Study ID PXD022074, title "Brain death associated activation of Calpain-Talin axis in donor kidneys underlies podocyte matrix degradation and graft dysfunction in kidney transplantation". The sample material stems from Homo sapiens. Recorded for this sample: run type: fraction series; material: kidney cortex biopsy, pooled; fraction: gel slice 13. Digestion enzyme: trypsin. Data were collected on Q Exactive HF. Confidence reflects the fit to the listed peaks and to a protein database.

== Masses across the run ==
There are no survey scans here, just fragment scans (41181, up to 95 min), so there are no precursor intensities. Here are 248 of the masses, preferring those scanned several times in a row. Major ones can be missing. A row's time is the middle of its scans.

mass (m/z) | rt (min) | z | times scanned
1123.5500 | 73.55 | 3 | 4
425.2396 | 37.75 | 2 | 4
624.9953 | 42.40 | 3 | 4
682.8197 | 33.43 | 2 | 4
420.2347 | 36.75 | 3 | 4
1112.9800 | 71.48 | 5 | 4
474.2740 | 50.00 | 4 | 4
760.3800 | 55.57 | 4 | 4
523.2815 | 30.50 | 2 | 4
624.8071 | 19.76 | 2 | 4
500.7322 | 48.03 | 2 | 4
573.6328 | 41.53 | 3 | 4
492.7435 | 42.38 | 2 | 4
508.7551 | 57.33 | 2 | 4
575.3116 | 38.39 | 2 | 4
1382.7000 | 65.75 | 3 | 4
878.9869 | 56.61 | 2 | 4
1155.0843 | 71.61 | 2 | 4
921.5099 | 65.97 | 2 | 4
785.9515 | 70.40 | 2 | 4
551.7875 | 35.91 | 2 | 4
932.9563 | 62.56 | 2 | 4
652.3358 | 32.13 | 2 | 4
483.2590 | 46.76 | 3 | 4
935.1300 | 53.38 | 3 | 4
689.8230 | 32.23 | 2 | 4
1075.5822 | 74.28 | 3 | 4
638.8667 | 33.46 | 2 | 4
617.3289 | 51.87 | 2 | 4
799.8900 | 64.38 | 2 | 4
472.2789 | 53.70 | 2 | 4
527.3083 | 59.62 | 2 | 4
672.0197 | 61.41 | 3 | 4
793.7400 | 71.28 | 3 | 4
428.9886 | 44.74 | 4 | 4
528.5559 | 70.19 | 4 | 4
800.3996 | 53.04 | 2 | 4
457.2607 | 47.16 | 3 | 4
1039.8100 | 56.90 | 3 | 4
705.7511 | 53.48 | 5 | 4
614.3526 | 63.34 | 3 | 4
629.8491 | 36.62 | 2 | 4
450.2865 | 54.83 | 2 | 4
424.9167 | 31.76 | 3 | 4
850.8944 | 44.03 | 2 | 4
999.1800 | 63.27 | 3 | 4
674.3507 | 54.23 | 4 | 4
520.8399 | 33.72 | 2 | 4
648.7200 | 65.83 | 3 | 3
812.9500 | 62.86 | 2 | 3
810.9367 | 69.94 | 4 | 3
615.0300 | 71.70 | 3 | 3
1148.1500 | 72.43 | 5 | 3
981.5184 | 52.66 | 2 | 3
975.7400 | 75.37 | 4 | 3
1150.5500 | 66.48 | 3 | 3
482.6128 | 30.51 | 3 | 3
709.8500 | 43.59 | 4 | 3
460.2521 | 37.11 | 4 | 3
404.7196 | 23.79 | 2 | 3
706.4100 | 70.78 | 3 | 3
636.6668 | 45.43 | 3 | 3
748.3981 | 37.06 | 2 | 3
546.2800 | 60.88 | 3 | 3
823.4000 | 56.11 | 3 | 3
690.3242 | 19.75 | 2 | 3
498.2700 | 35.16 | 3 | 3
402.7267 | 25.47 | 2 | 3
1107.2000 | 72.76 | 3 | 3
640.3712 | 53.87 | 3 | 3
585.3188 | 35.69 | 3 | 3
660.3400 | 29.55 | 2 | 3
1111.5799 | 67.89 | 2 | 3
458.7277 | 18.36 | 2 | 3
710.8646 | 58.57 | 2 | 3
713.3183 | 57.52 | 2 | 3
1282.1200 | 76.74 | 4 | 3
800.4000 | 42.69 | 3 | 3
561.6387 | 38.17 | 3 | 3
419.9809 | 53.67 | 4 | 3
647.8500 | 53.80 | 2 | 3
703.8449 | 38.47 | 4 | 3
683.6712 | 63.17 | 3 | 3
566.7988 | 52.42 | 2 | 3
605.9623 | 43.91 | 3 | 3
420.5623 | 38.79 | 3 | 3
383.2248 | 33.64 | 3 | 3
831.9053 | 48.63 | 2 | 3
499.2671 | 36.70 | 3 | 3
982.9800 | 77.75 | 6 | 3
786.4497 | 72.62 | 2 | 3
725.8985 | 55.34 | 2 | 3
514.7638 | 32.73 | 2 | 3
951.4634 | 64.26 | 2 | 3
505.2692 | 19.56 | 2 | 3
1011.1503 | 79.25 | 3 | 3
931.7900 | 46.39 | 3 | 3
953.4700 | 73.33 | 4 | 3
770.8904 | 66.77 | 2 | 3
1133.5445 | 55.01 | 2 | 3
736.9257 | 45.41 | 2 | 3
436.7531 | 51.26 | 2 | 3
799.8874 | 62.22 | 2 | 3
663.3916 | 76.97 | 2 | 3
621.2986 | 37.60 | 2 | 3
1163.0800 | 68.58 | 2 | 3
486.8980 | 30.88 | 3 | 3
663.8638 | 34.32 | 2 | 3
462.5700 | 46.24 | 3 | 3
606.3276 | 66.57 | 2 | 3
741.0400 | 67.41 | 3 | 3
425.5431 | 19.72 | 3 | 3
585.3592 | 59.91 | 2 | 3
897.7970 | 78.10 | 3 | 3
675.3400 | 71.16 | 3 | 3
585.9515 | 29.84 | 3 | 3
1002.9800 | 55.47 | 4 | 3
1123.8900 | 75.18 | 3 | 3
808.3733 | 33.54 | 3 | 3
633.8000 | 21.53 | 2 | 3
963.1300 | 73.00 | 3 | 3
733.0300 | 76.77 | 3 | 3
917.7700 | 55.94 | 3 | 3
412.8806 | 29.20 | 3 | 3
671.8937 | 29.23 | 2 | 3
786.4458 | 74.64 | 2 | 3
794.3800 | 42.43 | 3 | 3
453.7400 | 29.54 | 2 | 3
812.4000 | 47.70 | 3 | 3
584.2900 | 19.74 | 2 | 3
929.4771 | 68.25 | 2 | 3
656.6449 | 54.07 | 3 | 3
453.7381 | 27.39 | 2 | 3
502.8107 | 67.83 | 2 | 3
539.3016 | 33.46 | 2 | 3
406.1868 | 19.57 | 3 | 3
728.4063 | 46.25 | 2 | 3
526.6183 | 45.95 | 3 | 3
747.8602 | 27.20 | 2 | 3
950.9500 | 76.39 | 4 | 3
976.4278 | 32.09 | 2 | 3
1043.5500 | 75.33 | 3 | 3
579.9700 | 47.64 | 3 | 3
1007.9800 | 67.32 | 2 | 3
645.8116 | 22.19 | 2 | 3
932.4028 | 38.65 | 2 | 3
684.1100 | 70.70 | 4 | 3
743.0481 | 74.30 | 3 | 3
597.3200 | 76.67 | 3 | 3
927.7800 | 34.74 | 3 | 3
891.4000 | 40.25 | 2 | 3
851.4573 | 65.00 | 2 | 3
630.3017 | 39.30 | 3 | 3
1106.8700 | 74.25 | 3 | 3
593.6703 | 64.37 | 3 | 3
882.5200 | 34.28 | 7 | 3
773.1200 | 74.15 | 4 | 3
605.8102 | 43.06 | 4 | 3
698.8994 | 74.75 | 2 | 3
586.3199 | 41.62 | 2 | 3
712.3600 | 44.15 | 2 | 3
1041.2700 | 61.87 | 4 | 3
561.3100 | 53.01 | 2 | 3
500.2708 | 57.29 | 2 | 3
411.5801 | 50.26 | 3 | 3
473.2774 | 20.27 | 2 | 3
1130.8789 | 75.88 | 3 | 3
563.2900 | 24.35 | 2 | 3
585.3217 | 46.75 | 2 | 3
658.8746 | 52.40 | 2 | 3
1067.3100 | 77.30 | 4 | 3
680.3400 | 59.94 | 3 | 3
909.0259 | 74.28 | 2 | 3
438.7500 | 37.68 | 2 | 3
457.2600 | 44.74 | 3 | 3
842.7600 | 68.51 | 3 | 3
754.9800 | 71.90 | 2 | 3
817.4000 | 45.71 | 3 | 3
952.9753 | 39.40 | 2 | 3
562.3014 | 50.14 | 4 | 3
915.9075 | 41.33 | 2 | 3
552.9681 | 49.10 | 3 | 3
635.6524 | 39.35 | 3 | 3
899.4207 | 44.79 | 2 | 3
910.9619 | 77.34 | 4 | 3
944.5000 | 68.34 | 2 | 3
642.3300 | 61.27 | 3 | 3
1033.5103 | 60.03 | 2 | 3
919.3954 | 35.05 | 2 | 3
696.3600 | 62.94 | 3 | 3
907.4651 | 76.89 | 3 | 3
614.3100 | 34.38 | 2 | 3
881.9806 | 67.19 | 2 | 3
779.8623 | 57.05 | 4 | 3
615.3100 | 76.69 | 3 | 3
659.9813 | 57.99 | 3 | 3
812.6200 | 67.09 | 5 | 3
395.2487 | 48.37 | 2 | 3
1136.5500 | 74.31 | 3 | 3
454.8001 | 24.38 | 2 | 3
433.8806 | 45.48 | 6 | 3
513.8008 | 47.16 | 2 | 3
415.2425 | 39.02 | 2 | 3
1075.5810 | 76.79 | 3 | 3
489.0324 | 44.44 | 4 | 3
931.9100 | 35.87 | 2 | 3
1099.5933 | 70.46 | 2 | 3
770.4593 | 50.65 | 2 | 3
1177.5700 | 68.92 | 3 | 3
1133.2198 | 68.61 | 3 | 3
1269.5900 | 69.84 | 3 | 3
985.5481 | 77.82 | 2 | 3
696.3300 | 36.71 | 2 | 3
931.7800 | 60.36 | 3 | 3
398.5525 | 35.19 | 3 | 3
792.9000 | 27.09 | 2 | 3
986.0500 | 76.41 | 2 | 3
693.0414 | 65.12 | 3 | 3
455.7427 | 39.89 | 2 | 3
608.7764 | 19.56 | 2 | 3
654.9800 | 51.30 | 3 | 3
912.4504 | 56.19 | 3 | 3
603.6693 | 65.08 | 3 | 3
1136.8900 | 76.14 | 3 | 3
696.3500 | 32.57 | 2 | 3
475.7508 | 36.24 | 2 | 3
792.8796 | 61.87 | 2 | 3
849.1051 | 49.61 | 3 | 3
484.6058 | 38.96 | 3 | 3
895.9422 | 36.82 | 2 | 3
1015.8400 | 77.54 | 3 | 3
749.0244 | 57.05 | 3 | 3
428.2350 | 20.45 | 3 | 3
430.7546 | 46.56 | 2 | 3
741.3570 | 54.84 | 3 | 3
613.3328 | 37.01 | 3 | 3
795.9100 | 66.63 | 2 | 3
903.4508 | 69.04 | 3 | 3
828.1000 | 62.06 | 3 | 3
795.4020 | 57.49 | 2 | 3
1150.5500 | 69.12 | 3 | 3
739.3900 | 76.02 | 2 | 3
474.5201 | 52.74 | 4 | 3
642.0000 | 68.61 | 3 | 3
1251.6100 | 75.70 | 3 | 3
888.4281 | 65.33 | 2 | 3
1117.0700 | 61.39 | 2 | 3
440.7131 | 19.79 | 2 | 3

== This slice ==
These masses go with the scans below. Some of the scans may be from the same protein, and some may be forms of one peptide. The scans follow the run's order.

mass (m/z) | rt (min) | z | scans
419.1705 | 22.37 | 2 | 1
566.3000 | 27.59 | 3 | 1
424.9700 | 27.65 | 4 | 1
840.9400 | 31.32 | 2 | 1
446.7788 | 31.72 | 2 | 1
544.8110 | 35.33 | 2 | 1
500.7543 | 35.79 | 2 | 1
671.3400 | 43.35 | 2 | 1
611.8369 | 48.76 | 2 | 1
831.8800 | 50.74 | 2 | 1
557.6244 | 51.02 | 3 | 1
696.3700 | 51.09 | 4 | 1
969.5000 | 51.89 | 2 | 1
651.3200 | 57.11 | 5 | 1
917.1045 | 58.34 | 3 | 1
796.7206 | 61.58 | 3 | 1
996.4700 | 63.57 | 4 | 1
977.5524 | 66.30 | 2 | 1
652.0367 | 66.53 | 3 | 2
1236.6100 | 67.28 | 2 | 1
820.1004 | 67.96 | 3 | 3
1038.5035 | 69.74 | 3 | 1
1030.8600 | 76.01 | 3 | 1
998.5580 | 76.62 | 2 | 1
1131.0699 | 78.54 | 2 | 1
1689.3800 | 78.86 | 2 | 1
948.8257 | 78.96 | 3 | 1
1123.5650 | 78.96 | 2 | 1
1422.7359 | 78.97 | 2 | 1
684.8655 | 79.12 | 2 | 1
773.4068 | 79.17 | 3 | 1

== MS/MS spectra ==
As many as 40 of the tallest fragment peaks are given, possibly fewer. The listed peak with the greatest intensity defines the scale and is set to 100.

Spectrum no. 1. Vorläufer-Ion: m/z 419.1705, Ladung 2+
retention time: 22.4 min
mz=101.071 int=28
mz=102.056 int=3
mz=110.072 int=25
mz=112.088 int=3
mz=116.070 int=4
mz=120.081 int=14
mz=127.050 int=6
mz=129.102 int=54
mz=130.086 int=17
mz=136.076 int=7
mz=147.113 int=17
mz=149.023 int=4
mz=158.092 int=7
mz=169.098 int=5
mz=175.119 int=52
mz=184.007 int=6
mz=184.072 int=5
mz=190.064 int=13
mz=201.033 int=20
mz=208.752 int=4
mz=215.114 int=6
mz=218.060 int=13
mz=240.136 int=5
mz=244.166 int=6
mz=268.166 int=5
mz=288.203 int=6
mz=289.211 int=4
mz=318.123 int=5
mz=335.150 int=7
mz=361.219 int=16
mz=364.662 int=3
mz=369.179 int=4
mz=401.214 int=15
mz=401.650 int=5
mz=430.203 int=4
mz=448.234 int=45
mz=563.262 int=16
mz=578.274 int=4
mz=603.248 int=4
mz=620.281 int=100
First choice: GC(cam)GDLC(cam)R
Est. probability: 0.99
Assignments: 112.088 (immonium R-NH3) | 158.092 (y1-NH3) | 175.119 (y1) | 190.064 (a2) | 218.060 (b2) | 318.123 (y2-NH3) | 335.150 (y2) | 448.234 (y3) | 563.262 (y4) | 620.281 (y5)

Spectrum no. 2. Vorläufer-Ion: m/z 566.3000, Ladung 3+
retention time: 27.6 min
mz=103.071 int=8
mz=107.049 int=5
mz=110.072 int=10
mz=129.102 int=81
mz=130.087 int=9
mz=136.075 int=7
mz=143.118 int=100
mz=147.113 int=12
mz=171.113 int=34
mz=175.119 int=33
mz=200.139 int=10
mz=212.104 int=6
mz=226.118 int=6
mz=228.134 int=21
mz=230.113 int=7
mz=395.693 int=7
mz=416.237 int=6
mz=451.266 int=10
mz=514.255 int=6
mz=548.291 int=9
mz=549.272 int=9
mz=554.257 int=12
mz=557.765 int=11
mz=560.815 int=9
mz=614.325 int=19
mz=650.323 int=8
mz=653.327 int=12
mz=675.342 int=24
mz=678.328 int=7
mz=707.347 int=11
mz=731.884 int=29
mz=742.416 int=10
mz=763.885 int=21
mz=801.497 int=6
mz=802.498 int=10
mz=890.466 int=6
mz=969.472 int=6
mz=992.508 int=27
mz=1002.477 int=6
First choice: AVINDKSYKENIM(ox)R
Est. probability: 0.90
Assignments: 136.075 (immonium Y) | 143.118 (a2) | 171.113 (b2) | 175.119 (y1) | 549.272 (y4) | 614.325 (y5-CH4SO) | 650.323 (y10²⁺) | 675.342 (y11-CH4SO²⁺) | 678.328 (y5) | 707.347 (y11²⁺) | 731.884 (y12-CH4SO²⁺) | 763.885 (y12²⁺) | 969.472 (y7)

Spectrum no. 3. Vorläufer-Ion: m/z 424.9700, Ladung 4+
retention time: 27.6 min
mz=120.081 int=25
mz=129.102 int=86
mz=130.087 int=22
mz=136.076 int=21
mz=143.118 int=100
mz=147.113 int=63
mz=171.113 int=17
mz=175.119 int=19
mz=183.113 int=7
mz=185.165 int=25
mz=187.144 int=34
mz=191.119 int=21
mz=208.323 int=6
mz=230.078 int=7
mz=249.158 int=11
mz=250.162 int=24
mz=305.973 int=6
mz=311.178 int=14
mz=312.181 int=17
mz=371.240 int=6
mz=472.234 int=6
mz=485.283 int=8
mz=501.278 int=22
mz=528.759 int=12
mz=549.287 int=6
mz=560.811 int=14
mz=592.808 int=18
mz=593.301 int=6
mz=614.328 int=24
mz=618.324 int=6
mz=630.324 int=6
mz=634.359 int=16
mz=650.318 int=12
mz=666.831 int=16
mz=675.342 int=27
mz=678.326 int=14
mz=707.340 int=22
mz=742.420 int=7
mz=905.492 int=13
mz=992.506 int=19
Same neutral mass as scan 2, in a different charge state and at about the same time. Recurring here: that scan's b2, y1, y5, y10²⁺ and y11²⁺.
First choice: AVINDKSYKENIM(ox)R
Est. probability: 0.90
Assignments: 136.076 (immonium Y) | 143.118 (a2) | 171.113 (b2) | 175.119 (y1) | 312.181 (b6-H2O²⁺) | 371.240 (y3-CH4SO) | 485.283 (y4-CH4SO) | 501.278 (b9-H2O²⁺) | 528.759 (y8²⁺) | 549.287 (y4) | 560.811 (y9-CH4SO²⁺) | 592.808 (y9²⁺) | 614.328 (y5-CH4SO) | 618.324 (y10-CH4SO²⁺) | 650.318 (y10²⁺) | 675.342 (y11-CH4SO²⁺) | 678.326 (y5) | 707.340 (y11²⁺) | 742.420 (y6-CH4SO)

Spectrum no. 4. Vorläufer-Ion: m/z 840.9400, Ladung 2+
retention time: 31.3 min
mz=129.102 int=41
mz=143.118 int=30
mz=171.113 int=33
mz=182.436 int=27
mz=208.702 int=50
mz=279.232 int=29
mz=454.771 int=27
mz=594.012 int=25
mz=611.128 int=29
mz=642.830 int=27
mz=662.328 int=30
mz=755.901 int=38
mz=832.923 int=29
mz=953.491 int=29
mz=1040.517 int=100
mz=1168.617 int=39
First choice: AVINDKSYKENIMR
Est. probability: 0.90
Assignments: 143.118 (a2) | 171.113 (b2) | 662.328 (y5) | 755.901 (y12²⁺) | 953.491 (y7) | 1040.517 (y8) | 1168.617 (y9)

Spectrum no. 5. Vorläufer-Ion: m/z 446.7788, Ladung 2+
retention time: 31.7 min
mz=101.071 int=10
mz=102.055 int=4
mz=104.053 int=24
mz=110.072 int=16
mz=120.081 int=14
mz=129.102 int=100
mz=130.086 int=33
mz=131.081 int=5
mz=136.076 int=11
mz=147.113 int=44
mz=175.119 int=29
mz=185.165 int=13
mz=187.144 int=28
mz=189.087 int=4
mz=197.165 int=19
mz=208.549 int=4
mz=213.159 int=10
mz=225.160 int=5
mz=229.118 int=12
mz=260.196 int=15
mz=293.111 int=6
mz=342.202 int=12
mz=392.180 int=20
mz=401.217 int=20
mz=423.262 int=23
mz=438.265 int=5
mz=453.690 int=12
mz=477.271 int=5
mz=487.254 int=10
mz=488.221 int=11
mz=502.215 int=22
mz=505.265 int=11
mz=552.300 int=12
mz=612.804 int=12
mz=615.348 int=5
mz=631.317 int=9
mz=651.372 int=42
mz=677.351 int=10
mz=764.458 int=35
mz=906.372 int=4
First choice: KLVEYLK
Est. probability: 0.99
Assignments: 102.055 (immonium E) | 129.102 (y1-H2O) | 130.086 (y1-NH3) | 136.076 (immonium Y) | 147.113 (y1) | 225.160 (b2-NH3) | 260.196 (y2) | 342.202 (int(LVE)) | 392.180 (int(VEY)) | 423.262 (y3) | 438.265 (precursor-NH3²⁺) | 505.265 (int(LVEY)) | 552.300 (y4) | 615.348 (b5-H2O) | 651.372 (y5) | 764.458 (y6)

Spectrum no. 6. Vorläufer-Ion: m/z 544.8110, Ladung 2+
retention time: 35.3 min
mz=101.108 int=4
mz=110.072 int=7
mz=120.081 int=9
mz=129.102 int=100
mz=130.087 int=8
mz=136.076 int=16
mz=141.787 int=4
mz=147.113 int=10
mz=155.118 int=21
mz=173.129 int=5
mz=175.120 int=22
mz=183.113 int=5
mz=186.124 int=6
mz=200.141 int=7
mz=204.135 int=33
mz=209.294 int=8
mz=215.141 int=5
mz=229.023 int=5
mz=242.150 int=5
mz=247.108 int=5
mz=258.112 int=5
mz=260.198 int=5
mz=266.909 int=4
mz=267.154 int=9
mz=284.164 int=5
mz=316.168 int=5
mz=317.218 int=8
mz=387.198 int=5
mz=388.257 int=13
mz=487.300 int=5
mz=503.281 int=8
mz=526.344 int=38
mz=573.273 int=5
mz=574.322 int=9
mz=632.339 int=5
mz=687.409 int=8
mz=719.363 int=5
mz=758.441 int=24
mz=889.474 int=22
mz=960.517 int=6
First choice: KAMAIADALGK
Est. probability: 0.99
Assignments: 101.108 (a1) | 129.102 (y1-H2O) | 130.087 (y1-NH3) | 147.113 (y1) | 183.113 (b2-NH3) | 186.124 (y2-H2O) | 200.141 (b2) | 204.135 (y2) | 242.150 (int(ALG)) | 316.168 (int(MAI)) | 317.218 (y3) | 388.257 (y4) | 503.281 (y5) | 574.322 (y6) | 687.409 (y7) | 758.441 (y8) | 889.474 (y9) | 960.517 (y10)

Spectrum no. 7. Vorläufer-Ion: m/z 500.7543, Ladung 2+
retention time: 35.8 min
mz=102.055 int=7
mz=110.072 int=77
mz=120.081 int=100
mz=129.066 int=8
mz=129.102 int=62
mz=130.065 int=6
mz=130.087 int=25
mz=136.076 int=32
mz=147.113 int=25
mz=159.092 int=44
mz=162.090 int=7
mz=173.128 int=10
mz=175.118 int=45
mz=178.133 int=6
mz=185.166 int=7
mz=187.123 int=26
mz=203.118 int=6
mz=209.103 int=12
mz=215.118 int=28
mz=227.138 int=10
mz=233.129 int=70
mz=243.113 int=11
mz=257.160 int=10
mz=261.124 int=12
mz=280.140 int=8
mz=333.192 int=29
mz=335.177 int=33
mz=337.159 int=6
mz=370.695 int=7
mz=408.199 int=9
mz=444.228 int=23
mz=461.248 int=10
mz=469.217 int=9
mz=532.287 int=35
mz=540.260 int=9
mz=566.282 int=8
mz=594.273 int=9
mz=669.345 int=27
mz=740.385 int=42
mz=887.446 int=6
First choice: (ac)-AFAHAQWK
Est. probability: 0.85
Assignments: 110.072 (immonium H) | 120.081 (immonium F) | 129.102 (y1-H2O) | 130.087 (y1-NH3) | 147.113 (y1) | 159.092 (immonium W) | 209.103 (int(AH)) | 233.129 (a2) | 243.113 (b2-H2O) | 261.124 (b2) | 280.140 (int(AHA)) | 333.192 (y2) | 335.177 (y5²⁺) | 337.159 (int(HAQ)) | 370.695 (y6²⁺) | 408.199 (int(AHAQ)) | 444.228 (y7²⁺) | 461.248 (y3) | 469.217 (b4) | 532.287 (y4) | 540.260 (b5) | 669.345 (y5) | 740.385 (y6) | 887.446 (y7)

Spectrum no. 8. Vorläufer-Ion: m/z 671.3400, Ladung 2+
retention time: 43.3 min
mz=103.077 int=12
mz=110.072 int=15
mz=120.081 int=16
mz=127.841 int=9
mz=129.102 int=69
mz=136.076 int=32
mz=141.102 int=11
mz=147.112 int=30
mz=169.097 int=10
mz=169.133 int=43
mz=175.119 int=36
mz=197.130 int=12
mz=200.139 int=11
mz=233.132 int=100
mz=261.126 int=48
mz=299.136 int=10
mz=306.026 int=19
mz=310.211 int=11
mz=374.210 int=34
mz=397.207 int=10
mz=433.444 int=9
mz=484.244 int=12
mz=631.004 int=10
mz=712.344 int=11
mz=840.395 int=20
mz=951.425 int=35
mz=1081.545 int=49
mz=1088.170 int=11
First choice: M(ox)LLQQDLSSYK
Est. probability: 0.99
Assignments: 129.102 (y1-H2O) | 136.076 (immonium Y) | 147.112 (y1) | 233.132 (a2) | 261.126 (b2) | 310.211 (b3-CH4SO) | 374.210 (b3) | 397.207 (y3) | 484.244 (y4) | 712.344 (y6) | 840.395 (y7) | 951.425 (y8-NH3) | 1081.545 (y9)

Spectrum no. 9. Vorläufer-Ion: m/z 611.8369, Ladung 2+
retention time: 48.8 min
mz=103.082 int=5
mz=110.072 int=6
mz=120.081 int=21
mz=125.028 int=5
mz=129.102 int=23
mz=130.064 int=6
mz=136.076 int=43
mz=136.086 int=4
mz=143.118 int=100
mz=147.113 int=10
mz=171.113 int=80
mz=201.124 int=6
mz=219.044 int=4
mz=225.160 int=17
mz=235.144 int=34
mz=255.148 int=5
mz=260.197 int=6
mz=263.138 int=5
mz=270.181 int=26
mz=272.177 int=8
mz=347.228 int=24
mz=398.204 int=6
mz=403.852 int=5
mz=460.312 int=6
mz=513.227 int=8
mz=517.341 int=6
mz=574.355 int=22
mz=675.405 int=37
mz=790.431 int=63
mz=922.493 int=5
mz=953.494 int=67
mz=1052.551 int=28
First choice: GIVYDTGGLSIK
Est. probability: 0.99
Assignments: 129.102 (y1-H2O) | 136.076 (immonium Y) | 143.118 (a2) | 147.113 (y1) | 171.113 (b2) | 201.124 (int(LS)) | 235.144 (int(VY-CO)) | 260.197 (y2) | 263.138 (int(VY)) | 270.181 (b3) | 347.228 (y3) | 460.312 (y4) | 574.355 (y6) | 675.405 (y7) | 790.431 (y8) | 953.494 (y9)

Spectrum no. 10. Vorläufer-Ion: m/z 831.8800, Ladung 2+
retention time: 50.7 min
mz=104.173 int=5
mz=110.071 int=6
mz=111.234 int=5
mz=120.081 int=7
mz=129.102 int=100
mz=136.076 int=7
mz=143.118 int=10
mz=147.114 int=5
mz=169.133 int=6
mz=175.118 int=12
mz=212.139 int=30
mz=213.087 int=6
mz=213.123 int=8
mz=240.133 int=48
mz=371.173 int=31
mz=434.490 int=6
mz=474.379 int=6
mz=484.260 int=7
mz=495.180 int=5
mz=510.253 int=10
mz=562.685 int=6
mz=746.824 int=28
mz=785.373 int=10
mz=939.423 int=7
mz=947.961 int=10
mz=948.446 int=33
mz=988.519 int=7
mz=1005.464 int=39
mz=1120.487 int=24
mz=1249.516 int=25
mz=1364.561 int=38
First choice: GIKDEDGYFQFMGR
Est. probability: 0.99
Assignments: 120.081 (immonium F) | 136.076 (immonium Y) | 143.118 (a2) | 175.118 (y1) | 510.253 (y4) | 746.824 (y12²⁺) | 785.373 (y6) | 948.446 (y7) | 1005.464 (y8) | 1120.487 (y9) | 1249.516 (y10) | 1364.561 (y11)

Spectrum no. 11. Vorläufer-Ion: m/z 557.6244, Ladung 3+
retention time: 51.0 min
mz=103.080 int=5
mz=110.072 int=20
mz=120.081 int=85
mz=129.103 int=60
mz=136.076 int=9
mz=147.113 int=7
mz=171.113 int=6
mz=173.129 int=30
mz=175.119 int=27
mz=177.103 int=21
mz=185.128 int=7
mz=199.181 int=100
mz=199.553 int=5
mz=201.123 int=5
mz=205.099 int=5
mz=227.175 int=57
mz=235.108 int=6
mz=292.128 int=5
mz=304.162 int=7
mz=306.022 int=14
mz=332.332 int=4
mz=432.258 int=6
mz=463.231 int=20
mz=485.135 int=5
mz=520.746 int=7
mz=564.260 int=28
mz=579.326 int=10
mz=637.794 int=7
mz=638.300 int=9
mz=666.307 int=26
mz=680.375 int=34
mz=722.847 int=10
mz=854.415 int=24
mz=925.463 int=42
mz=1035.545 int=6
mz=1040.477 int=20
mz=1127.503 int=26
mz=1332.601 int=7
First choice: no confident match

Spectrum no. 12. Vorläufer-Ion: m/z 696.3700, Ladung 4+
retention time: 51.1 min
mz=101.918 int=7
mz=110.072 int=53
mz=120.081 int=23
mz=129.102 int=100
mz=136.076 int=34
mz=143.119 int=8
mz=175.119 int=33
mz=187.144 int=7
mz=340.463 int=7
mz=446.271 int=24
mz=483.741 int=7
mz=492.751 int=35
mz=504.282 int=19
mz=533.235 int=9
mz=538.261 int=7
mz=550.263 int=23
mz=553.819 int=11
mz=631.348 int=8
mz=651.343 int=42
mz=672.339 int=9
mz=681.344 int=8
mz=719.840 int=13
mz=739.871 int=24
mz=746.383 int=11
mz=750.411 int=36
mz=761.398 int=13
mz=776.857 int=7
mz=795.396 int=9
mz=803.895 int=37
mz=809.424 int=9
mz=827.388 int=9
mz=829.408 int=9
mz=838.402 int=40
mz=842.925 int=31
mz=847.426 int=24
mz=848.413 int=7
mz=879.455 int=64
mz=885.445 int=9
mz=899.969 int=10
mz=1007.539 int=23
First choice: KGSYNPVTHIYTAQDVKEVIEYAR isolated at M+1
Est. probability: 0.90
Assignments: 110.072 (immonium H) | 136.076 (immonium Y) | 175.119 (y1) | 483.741 (b9-H2O²⁺) | 492.751 (b9²⁺) | 504.282 (y8²⁺) | 533.235 (b5-NH3) | 538.261 (y4) | 550.263 (b5) | 553.819 (y9²⁺) | 651.343 (y5) | 672.339 (b12-H2O²⁺) | 681.344 (b12²⁺) | 746.383 (b7) | 750.411 (y6) | 761.398 (y13²⁺) | 829.408 (b8-H2O) | 838.402 (b15²⁺) | 842.925 (y14²⁺) | 847.426 (b8) | 879.455 (y7) | 1007.539 (y8)

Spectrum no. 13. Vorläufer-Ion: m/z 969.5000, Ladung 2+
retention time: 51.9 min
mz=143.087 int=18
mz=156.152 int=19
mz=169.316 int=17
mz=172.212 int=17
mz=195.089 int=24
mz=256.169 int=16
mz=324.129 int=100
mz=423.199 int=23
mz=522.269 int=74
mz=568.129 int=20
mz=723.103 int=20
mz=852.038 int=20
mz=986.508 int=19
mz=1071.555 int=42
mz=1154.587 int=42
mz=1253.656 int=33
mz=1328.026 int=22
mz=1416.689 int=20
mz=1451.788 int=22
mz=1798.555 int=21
First choice: GHEVVVVM(ox)PEVSWQLGR
Est. probability: 0.90
Assignments: 195.089 (b2) | 324.129 (b3) | 423.199 (b4) | 522.269 (b5) | 1071.555 (y9)

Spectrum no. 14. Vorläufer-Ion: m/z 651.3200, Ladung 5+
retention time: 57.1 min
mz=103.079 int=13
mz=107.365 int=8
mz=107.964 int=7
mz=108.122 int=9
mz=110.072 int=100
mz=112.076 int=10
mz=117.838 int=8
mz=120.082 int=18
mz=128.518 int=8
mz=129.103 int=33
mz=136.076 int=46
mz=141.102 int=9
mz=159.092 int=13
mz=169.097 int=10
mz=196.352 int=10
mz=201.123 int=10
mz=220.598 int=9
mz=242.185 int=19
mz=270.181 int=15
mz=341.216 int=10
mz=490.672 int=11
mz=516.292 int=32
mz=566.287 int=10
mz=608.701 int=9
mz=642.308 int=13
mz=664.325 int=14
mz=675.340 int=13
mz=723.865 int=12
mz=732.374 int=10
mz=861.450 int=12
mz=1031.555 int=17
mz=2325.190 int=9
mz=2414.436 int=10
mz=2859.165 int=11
First choice: KLKIC(cam)EEETGSTSIQAADSTAVN(deam)GSITPTDK
Est. probability: 0.45
Lower-ranked matches: KLKIC(cam)EEETGSTSIQAADSTAVNGSITPTDK isolated at M+1 (0.05)
Assignments for the first candidate: 129.103 (y1-H2O) | 242.185 (b2) | 566.287 (b9²⁺)

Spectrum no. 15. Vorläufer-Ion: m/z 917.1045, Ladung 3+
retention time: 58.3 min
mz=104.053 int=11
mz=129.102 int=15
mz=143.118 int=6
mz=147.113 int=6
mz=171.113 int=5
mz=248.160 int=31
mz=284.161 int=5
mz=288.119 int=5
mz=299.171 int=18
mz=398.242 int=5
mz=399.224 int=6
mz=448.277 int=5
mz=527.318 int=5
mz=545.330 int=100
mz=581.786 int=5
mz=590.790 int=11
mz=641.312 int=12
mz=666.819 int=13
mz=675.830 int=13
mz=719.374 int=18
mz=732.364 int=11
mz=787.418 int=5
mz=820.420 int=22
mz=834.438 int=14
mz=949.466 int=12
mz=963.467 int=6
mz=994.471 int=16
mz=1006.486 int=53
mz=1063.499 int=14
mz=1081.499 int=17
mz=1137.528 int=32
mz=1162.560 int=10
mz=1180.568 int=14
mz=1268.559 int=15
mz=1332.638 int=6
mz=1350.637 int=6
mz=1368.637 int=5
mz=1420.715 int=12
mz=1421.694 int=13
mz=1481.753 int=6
First choice: TGNTYSRNNVSSVSTTGTATDLESSAK isolated at M+1
Est. probability: 0.50
Assignments: 129.102 (y1-H2O) | 147.113 (y1) | 581.786 (y12-H2O²⁺) | 590.790 (y12²⁺) | 641.312 (y13²⁺) | 1162.560 (y12-H2O) | 1180.568 (y12) | 1350.637 (y14-H2O) | 1368.637 (y14)

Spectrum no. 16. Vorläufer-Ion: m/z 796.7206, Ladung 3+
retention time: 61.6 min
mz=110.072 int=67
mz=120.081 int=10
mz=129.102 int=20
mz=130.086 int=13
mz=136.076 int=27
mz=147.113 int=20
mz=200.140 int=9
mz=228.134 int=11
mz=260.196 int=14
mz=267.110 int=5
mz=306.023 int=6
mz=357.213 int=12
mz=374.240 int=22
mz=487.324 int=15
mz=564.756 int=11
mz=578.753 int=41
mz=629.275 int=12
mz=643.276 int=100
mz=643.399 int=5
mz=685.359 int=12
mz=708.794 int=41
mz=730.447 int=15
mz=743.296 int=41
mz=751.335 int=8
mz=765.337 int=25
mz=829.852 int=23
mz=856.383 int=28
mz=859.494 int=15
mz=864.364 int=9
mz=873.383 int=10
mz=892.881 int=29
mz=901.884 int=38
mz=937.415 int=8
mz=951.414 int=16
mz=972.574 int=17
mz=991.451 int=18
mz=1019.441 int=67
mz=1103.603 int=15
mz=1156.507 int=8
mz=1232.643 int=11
First choice: DPHLAC(cam)VAYERGQC(cam)DLELIK isolated at M+1
Est. probability: 0.45
Lower-ranked matches: DPHLAC(cam)VAYERGQ(deam)C(cam)DLELIK (0.10)
Assignments for the first candidate: 110.072 (immonium H) | 129.102 (y1-H2O) | 130.086 (y1-NH3) | 136.076 (immonium Y) | 147.113 (y1) | 260.196 (y2) | 578.753 (b10²⁺) | 1156.507 (b10)

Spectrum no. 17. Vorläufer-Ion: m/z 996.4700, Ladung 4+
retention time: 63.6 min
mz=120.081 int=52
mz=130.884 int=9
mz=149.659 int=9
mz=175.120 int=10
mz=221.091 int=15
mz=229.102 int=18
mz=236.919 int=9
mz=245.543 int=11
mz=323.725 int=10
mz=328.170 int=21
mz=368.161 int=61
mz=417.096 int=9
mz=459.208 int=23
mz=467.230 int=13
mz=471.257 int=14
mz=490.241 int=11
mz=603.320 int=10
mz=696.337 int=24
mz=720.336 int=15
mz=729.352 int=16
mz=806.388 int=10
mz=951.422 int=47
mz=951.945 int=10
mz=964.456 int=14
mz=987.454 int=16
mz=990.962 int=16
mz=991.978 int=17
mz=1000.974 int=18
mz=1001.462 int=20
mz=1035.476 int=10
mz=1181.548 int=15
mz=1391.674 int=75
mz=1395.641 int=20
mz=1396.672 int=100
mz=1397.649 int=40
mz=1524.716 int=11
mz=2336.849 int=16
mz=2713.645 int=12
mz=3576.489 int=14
First choice: AFITHAGSHGVYESIC(cam)NGVPMVMMPLFGDQMDNAKR isolated at M+2
Est. probability: 0.50
Lower-ranked matches: AFITHAGSHGVYESIC(cam)N(deam)GVPMVMMPLFGDQMDNAKR isolated at M+1 (0.10)
Assignments for the first candidate: 120.081 (immonium F) | 175.120 (y1) | 229.102 (int(PM)) | 328.170 (int(VPM)) | 459.208 (int(PMVM)) | 490.241 (b10²⁺) | 603.320 (y5) | 696.337 (y12²⁺) | 720.336 (b14-H2O²⁺) | 729.352 (b14²⁺) | 951.422 (b18²⁺) | 990.962 (y17²⁺) | 991.978 (b19-H2O²⁺) | 1000.974 (b19²⁺) | 1001.462 (y26³⁺) | 1181.548 (y10) | 1391.674 (y12)

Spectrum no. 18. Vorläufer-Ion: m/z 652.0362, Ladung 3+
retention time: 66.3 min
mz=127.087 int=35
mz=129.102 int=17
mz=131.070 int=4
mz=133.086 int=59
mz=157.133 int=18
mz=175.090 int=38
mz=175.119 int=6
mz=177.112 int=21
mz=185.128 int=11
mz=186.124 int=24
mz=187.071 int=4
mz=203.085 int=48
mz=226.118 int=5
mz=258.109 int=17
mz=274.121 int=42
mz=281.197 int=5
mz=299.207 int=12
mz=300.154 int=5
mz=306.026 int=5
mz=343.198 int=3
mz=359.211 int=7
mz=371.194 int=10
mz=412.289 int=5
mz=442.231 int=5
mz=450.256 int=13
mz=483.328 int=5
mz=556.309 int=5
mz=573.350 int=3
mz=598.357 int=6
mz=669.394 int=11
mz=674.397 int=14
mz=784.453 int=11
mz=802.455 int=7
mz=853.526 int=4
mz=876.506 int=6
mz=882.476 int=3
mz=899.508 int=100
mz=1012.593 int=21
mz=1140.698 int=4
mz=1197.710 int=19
First choice: AMAIADALGKIPQTVLWR
Est. probability: 0.99
Assignments: 157.133 (int(AI-CO)) | 175.090 (a2) | 175.119 (y1) | 185.128 (int(AI)) | 186.124 (int(GK)) | 187.071 (int(AD)) | 203.085 (b2) | 226.118 (int(PQ)) | 258.109 (int(ADA)) | 274.121 (b3) | 299.207 (int(LGK)) | 300.154 (int(IAD)) | 371.194 (int(AIAD)) | 412.289 (int(LGKI)) | 450.256 (y7²⁺) | 573.350 (y4) | 674.397 (y5) | 784.453 (y14²⁺) | 802.455 (y6) | 876.506 (y16²⁺) | 882.476 (y7-NH3) | 899.508 (y7) | 1012.593 (y8) | 1140.698 (y9) | 1197.710 (y10)

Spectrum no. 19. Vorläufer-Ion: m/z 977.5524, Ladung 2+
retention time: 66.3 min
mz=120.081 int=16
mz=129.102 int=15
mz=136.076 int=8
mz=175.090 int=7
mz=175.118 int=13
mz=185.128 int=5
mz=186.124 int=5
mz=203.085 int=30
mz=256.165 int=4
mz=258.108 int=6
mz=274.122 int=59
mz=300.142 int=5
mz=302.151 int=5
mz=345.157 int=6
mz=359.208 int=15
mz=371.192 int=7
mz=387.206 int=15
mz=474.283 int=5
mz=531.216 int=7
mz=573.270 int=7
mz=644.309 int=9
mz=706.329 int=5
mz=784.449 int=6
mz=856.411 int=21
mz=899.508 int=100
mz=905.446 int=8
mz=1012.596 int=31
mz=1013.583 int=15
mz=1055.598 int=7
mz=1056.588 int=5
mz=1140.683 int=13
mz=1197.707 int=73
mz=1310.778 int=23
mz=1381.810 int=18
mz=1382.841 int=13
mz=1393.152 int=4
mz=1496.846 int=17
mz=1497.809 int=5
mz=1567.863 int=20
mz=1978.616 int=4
The same neutral mass as scan 18, in a different charge state and at about the same time. The peaks in common include scan 18's b2, b3, y1, y7, y8, y9, y10 and y14²⁺.
First choice: AMAIADALGKIPQTVLWR
Est. probability: 0.99
Assignments: 175.090 (a2) | 175.118 (y1) | 185.128 (int(AI)) | 186.124 (int(GK)) | 203.085 (b2) | 256.165 (int(AIA)) | 258.108 (int(ADA)) | 274.122 (b3) | 359.208 (a4) | 371.192 (int(AIAD)) | 387.206 (b4) | 474.283 (y3) | 573.270 (b6) | 644.309 (b7) | 784.449 (y14²⁺) | 899.508 (y7) | 1012.596 (y8) | 1055.598 (b11) | 1140.683 (y9) | 1197.707 (y10) | 1310.778 (y11) | 1381.810 (y12) | 1496.846 (y13)

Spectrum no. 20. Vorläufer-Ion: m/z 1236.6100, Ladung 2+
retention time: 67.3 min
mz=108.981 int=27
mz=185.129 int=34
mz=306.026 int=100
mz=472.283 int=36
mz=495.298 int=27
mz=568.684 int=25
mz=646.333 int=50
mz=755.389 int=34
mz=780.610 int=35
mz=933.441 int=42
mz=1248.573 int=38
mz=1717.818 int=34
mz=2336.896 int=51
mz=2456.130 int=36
First choice: AIVAGDEVIQEVDTVASEC(pam)PSLR
Est. probability: 0.40
Assignments: 185.129 (b2) | 472.283 (y4) | 646.333 (y5) | 755.389 (b8) | 933.441 (y8) | 1248.573 (y11) | 1717.818 (y15)

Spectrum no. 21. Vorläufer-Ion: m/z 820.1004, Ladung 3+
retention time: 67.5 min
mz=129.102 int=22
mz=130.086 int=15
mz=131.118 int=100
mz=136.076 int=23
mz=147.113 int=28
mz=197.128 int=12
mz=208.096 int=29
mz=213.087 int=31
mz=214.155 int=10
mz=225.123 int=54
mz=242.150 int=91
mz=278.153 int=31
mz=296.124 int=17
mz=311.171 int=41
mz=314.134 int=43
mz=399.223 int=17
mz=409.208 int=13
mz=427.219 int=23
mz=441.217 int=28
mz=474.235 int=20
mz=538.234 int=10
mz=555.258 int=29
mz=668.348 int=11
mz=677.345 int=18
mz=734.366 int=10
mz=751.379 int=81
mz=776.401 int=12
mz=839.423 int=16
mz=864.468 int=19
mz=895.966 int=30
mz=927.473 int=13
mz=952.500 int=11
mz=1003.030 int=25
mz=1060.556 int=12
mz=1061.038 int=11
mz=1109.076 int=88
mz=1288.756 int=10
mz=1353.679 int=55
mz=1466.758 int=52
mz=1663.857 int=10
First choice: IQPDTIIQVWREDIPVNYMK
Est. probability: 0.99
Assignments: 129.102 (y1-H2O) | 130.086 (y1-NH3) | 136.076 (immonium Y) | 147.113 (y1) | 197.128 (int(PV)) | 213.087 (int(PD)) | 214.155 (a2) | 225.123 (b2-NH3) | 242.150 (b2) | 278.153 (y2) | 296.124 (int(PDT-H2O)) | 311.171 (int(PVN)) | 314.134 (int(PDT)) | 427.219 (int(PDTI)) | 441.217 (y3) | 474.235 (int(PVNY)) | 538.234 (y4-NH3) | 555.258 (y4) | 751.379 (y6) | 839.423 (y13²⁺) | 864.468 (y7) | 895.966 (y14²⁺) | 1003.030 (y16²⁺) | 1060.556 (y17²⁺) | 1109.076 (y18²⁺)

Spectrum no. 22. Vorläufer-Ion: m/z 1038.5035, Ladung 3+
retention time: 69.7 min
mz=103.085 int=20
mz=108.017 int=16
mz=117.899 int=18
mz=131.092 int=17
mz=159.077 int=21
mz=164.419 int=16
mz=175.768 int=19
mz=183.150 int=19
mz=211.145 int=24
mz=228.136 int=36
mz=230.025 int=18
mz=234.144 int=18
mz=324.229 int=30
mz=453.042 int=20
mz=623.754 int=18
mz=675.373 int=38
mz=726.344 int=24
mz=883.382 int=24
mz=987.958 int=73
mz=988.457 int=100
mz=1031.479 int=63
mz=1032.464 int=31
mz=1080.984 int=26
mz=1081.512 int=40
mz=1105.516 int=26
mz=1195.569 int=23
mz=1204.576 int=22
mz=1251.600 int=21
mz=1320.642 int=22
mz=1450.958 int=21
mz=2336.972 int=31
First choice: ASEDPLLNLVSPLGC(cam)EVDVEEGDLGRDSK
Est. probability: 0.90
Assignments: 159.077 (b2) | 234.144 (y2) | 324.229 (int(PLL)) | 675.373 (y6) | 987.958 (y18²⁺) | 988.457 (y18²⁺+i) | 1031.479 (y19²⁺) | 1105.516 (y10) | 1204.576 (y11)

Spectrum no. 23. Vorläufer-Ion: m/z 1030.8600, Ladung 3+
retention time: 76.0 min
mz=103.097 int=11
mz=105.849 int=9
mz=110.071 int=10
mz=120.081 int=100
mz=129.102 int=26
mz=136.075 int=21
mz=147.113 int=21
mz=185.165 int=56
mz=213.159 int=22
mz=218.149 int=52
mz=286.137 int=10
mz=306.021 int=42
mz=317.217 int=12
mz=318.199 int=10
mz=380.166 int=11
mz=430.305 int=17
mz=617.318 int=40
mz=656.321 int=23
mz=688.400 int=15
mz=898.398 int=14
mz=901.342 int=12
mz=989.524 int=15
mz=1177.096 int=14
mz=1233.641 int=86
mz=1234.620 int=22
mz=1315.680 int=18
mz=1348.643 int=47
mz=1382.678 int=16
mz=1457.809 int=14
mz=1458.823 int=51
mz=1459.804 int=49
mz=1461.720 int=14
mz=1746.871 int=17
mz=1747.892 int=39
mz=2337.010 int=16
First choice: LVEYLKESSFDAVFLDPFDNC(cam)GLIVAK isolated at M+1
Est. probability: 0.90
Assignments: 120.081 (immonium F) | 129.102 (y1-H2O) | 136.075 (immonium Y) | 147.113 (y1) | 185.165 (a2) | 213.159 (b2) | 218.149 (y2) | 286.137 (int(DAV)) | 317.217 (y3) | 430.305 (y4) | 617.318 (y11²⁺) | 656.321 (b11²⁺) | 989.524 (y9) | 1233.641 (y11) | 1348.643 (y12) | 1382.678 (b12) | 1461.720 (y13)

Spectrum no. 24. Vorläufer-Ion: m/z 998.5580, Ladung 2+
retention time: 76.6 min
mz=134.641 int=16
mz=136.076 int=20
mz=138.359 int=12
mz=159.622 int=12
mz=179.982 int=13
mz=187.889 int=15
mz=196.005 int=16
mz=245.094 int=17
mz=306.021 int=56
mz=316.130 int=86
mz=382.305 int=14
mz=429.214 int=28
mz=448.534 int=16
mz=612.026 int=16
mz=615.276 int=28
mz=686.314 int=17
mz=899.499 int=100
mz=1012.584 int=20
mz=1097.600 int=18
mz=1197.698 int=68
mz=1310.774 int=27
First choice: (+26)-AM(ox)AIADALGKIPQTVLWR
Est. probability: 0.40
Assignments: 245.094 (b2) | 316.130 (b3) | 429.214 (b4) | 615.276 (b6) | 686.314 (b7) | 899.499 (y7) | 1012.584 (y8) | 1097.600 (b11) | 1197.698 (y10) | 1310.774 (y11)

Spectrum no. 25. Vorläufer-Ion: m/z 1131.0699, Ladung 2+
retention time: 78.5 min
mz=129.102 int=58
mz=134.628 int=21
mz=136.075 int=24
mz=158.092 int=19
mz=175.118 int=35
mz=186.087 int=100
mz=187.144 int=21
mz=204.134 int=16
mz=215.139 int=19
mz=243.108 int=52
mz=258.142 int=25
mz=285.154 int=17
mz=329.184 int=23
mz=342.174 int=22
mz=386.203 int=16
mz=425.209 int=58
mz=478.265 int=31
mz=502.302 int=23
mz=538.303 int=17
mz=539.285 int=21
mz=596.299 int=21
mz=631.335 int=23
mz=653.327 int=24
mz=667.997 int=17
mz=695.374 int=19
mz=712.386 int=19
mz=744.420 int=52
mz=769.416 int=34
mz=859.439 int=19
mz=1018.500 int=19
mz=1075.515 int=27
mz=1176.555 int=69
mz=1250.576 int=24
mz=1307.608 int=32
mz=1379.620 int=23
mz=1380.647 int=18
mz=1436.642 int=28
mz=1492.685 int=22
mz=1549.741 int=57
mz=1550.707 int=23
First choice: unassigned

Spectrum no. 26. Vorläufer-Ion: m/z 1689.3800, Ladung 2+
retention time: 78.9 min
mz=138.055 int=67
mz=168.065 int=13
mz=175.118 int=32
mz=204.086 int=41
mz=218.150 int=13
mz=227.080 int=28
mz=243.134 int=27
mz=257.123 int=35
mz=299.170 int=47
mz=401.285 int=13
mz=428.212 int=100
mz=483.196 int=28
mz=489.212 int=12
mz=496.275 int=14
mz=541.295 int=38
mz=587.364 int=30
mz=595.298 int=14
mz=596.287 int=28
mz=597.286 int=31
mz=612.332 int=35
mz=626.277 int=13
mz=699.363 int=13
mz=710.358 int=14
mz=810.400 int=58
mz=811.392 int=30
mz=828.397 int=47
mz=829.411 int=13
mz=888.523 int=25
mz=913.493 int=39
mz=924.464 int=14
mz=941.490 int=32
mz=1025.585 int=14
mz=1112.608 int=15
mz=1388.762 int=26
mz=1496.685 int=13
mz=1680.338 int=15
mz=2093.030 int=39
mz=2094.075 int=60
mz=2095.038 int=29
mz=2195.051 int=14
First choice: NALEIASEILQTPVTEYDLYSHTSIWLLR isolated at M+2
Est. probability: 0.95
Assignments: 175.118 (y1) | 243.134 (int(LE)) | 299.170 (b3) | 401.285 (y3) | 428.212 (b4) | 541.295 (b5) | 587.364 (y4) | 612.332 (b6) | 699.363 (b7) | 810.400 (b8-H2O) | 828.397 (b8) | 888.523 (y7) | 913.493 (a9) | 924.464 (b9-NH3) | 941.490 (b9) | 1025.585 (y8) | 1112.608 (y9) | 1388.762 (y11)

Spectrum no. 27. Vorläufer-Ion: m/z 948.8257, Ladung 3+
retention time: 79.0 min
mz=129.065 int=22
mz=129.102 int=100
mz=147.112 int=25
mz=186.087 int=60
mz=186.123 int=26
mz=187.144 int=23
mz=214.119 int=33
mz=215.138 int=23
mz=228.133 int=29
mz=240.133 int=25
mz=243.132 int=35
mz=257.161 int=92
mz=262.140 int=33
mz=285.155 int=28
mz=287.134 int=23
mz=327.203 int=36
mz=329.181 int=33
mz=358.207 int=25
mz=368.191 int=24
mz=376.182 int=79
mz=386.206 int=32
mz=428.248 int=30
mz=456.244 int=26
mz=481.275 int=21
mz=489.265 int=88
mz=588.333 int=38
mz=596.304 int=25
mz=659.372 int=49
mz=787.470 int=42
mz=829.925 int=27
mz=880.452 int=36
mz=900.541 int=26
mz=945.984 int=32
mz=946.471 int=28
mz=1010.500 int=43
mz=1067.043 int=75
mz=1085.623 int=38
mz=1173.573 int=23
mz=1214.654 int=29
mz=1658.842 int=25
First choice: GAGVTLNVLEMTSEDLENALKAVINDK
Est. probability: 0.99
Assignments: 129.065 (b2) | 129.102 (y1-H2O) | 147.112 (y1) | 186.087 (b3) | 186.123 (int(NV-CO)) | 187.144 (int(TL-CO)) | 214.119 (int(NV)) | 215.138 (int(TL)) | 228.133 (int(LN)) | 243.132 (int(LE)) | 257.161 (a4) | 262.140 (y2) | 285.155 (b4) | 327.203 (int(LNV)) | 329.181 (int(TLN)) | 358.207 (a5) | 368.191 (b5-H2O) | 376.182 (y3) | 386.206 (b5) | 428.248 (int(VTLN)) | 456.244 (int(NVLE)) | 481.275 (b6-H2O) | 489.265 (y4) | 588.333 (y5) | 596.304 (b7-NH3) | 659.372 (y6) | 787.470 (y7) | 829.925 (y15²⁺) | 880.452 (y16²⁺) | 900.541 (y8) | 945.984 (y17²⁺) | 1010.500 (y18²⁺) | 1067.043 (y19²⁺) | 1085.623 (y10) | 1214.654 (y11) | 1658.842 (y15)

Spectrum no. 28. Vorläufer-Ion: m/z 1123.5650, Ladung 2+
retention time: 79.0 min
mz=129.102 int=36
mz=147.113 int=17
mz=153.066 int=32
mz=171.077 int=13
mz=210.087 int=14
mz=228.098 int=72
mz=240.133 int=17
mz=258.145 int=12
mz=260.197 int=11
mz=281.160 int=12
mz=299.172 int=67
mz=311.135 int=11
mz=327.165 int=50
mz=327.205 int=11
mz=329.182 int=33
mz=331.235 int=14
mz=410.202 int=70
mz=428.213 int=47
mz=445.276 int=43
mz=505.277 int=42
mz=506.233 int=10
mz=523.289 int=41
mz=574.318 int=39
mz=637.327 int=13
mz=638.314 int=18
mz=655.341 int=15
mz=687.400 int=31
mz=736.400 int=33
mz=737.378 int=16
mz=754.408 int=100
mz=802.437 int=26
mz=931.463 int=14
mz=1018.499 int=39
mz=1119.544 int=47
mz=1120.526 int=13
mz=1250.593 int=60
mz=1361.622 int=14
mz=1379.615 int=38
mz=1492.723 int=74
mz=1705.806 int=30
First choice: (ac)-GAGVTLNVLEMTSEDLENALK
Est. probability: 0.65
Assignments: 129.102 (y1-H2O) | 147.113 (y1) | 153.066 (b2-H2O) | 171.077 (b2) | 210.087 (b3-H2O) | 228.098 (b3) | 240.133 (int(GVT-H2O)) | 258.145 (int(GVT)) | 260.197 (y2) | 299.172 (a4) | 327.165 (b4) | 327.205 (int(LNV)) | 329.182 (int(TLN)) | 331.235 (y3) | 410.202 (b5-H2O) | 428.213 (b5) | 445.276 (y4) | 523.289 (b6-H2O) | 574.318 (y5) | 637.327 (b7-H2O) | 638.314 (b7-NH3) | 655.341 (b7) | 687.400 (y6) | 736.400 (b8-H2O) | 737.378 (b8-NH3) | 754.408 (b8) | 802.437 (y7) | 931.463 (y8) | 1018.499 (y9) | 1119.544 (y10) | 1250.593 (y11) | 1361.622 (y12-H2O) | 1379.615 (y12) | 1492.723 (y13) | 1705.806 (y15)

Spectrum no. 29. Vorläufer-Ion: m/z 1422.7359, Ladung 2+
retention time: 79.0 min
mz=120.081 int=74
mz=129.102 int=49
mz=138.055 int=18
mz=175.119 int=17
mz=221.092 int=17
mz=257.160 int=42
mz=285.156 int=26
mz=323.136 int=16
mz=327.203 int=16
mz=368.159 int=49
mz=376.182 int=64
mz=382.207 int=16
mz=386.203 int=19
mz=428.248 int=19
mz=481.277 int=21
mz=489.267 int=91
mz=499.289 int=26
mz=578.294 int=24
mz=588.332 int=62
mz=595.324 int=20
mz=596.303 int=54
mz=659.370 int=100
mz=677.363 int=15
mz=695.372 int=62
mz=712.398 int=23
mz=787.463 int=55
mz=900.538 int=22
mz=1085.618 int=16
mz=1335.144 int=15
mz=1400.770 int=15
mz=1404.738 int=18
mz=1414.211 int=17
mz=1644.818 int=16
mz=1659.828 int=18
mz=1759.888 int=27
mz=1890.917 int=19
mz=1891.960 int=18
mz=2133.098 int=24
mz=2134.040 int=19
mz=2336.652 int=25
Same neutral mass as scan 27, at another charge and at about the same time. Shared peaks include scan 27's b5, y3, y4, y5, y6, y7, y8 and y10.
First choice: GAGVTLNVLEMTSEDLENALKAVINDK
Est. probability: 0.99
Assignments: 129.102 (y1-H2O) | 257.160 (a4) | 285.156 (b4) | 327.203 (int(LNV)) | 376.182 (y3) | 386.203 (b5) | 428.248 (int(VTLN)) | 481.277 (b6-H2O) | 489.267 (y4) | 499.289 (b6) | 588.332 (y5) | 595.324 (b7-H2O) | 596.303 (b7-NH3) | 659.370 (y6) | 695.372 (b8-NH3) | 712.398 (b8) | 787.463 (y7) | 900.538 (y8) | 1085.618 (y10) | 1414.211 (precursor-NH3²⁺) | 1759.888 (y16) | 1890.917 (y17) | 2133.098 (y19)

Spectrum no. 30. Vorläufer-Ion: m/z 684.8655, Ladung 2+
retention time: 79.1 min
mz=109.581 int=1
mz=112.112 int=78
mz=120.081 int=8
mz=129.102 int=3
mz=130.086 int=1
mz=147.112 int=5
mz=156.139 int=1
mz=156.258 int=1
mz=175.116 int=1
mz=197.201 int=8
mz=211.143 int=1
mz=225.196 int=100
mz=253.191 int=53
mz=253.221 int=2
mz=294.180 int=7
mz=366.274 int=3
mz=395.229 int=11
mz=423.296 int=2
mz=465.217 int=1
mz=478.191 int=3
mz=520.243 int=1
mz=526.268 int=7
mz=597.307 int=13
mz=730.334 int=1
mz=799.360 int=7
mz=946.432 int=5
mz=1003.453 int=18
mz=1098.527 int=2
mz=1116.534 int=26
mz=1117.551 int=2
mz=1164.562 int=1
First choice: (+26)-LLLGFSDAMTFK
Est. probability: 0.40
Lower-ranked matches: (+26)-ILLGFSDAMTFK (0.40)
Assignments for the first candidate: 112.112 (a1) | 120.081 (immonium F) | 129.102 (y1-H2O) | 130.086 (y1-NH3) | 147.112 (y1) | 225.196 (a2) | 253.191 (b2) | 294.180 (y2) | 366.274 (b3) | 395.229 (y3) | 423.296 (b4) | 526.268 (y4) | 597.307 (y5) | 799.360 (y7) | 946.432 (y8) | 1003.453 (y9) | 1098.527 (y10-H2O) | 1116.534 (y10)

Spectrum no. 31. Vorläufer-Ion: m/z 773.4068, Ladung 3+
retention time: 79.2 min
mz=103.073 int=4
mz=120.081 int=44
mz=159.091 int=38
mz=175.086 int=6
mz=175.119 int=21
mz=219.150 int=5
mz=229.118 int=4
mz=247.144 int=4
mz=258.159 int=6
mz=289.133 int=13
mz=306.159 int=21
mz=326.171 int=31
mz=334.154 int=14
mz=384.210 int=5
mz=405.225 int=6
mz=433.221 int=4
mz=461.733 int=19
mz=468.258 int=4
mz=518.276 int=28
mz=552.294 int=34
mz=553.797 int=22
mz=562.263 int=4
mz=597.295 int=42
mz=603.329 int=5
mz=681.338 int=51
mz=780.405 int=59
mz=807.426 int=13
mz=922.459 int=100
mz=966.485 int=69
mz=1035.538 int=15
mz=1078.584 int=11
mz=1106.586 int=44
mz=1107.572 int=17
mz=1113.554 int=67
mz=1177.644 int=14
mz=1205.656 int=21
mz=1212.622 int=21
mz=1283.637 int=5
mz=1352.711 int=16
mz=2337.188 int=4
First choice: DRPVEPLDLAVFWVEFVMR
Est. probability: 0.99
Assignments: 120.081 (immonium F) | 159.091 (immonium W) | 175.119 (y1) | 219.150 (int(VF-CO)) | 229.118 (int(VE)) | 247.144 (int(VF)) | 289.133 (y2-NH3) | 306.159 (y2) | 326.171 (int(PVE)) | 334.154 (int(FW)) | 405.225 (y3) | 433.221 (int(VFW)) | 461.733 (b8²⁺) | 468.258 (b4) | 518.276 (b9²⁺) | 552.294 (y4) | 553.797 (b10²⁺) | 562.263 (int(FWVE)) | 597.295 (b5) | 603.329 (b11²⁺) | 681.338 (y5) | 780.405 (y6) | 807.426 (b7) | 922.459 (b8) | 966.485 (y7) | 1035.538 (b9) | 1078.584 (a10) | 1106.586 (b10) | 1113.554 (y8) | 1205.656 (b11) | 1212.622 (y9) | 1283.637 (y10) | 1352.711 (b12)

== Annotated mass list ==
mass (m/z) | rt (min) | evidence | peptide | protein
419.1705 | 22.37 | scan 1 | GC(cam)GDLC(cam)R | RNH1
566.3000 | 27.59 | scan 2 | AVINDKSYKENIM(ox)R | UGT1A9 (or a close relative)
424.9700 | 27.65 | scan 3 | AVINDKSYKENIM(ox)R | UGT1A9 (or a close relative)
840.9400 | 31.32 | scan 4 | AVINDKSYKENIMR | UGT1A9 (or a close relative)
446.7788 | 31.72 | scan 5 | KLVEYLK | UGT1A9 (or a close relative)
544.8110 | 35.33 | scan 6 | KAMAIADALGK | UGT1A9 (or a close relative)
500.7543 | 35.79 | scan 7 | (ac)-AFAHAQWK | UGT1A9
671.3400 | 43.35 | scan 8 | M(ox)LLQQDLSSYK | ACSM2B (or a close relative)
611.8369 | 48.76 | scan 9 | GIVYDTGGLSIK | NPEPL1
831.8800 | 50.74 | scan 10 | GIKDEDGYFQFMGR | ACSM2B (or a close relative)
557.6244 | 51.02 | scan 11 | unknown | -
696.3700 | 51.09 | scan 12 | KGSYNPVTHIYTAQDVKEVIEYAR isolated at M+1 | HEXA
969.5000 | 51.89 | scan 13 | GHEVVVVM(ox)PEVSWQLGR | UGT1A9 (or a close relative)
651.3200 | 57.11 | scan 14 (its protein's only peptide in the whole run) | KLKIC(cam)EEETGSTSIQAADSTAVN(deam)GSITPTDK (only a guess) | GLYR1, if the peptide is right (rests on one peptide)
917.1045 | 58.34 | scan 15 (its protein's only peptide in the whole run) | TGNTYSRNNVSSVSTTGTATDLESSAK isolated at M+1 (only a guess) | KMT2A, if the peptide is right (rests on one peptide)
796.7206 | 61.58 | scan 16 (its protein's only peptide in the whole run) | DPHLAC(cam)VAYERGQC(cam)DLELIK isolated at M+1 (only a guess) | CLTCL1, if the peptide is right (rests on one peptide)
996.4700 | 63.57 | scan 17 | AFITHAGSHGVYESIC(cam)NGVPMVMMPLFGDQMDNAKR isolated at M+2 (uncertain) | UGT1A9 (or a close relative), if the peptide is right
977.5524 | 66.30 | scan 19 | AMAIADALGKIPQTVLWR | UGT1A9 (or a close relative)
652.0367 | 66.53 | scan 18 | AMAIADALGKIPQTVLWR | UGT1A9 (or a close relative)
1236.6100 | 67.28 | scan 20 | AIVAGDEVIQEVDTVASEC(pam)PSLR (only a guess) | ACSM2B (or a close relative), if the peptide is right
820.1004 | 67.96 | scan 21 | IQPDTIIQVWREDIPVNYMK | HEXA
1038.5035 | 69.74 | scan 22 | ASEDPLLNLVSPLGC(cam)EVDVEEGDLGRDSK | NPEPL1
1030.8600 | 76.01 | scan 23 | LVEYLKESSFDAVFLDPFDNC(cam)GLIVAK isolated at M+1 | UGT1A9
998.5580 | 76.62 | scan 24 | (+26)-AM(ox)AIADALGKIPQTVLWR (only a guess) | UGT1A9 (or a close relative), if the peptide is right
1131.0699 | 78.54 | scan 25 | unknown | -
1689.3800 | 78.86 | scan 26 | NALEIASEILQTPVTEYDLYSHTSIWLLR isolated at M+2 | UGT1A9
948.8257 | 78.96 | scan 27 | GAGVTLNVLEMTSEDLENALKAVINDK | UGT1A9 (or a close relative)
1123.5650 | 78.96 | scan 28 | (ac)-GAGVTLNVLEMTSEDLENALK (uncertain) | UGT1A9 (or a close relative), if the peptide is right
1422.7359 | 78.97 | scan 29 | GAGVTLNVLEMTSEDLENALKAVINDK | UGT1A9 (or a close relative)
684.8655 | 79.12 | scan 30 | (+26)-LLLGFSDAMTFK (I or L uncertain) | UGT1A9 (or a close relative)
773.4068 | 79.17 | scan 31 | DRPVEPLDLAVFWVEFVMR | UGT1A9 (or a close relative)

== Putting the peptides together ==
- Scans 2, 3, 4, 5, 6, 7, 13, 18, 19, 23, 26, 27, 29, 30 and 31: 11 peptides of UDP-glucuronosyltransferase 1A9 (UGT1A9, O60656). These scans cover residues 52-68, 92-99, 132-159, 193-204, 226-254, 315-333, 405-439 and 446-464 of its 530 residues. 8 of the peptides could also come from a close relative. Scans 17, 24 and 28 may belong here too.
- Scans 8 and 10: 2 peptides of Acyl-coenzyme A synthetase ACSM2B, mitochondrial (ACSM2B, Q68CK6). These scans cover residues 317-327 and 448-461 of its 577 residues. Each could also come from a close relative. Scan 20 may belong here too.
- Scans 9 and 22: 2 peptides of Probable aminopeptidase NPEPL1 (NPEPL1, Q8NDH3). These scans cover residues 261-272 and 490-518 of its 523 residues.
- Scans 12 and 21: 2 peptides of Beta-hexosaminidase subunit alpha (HEXA, P06865). These scans cover residues 224-247 and 383-402 of its 529 residues.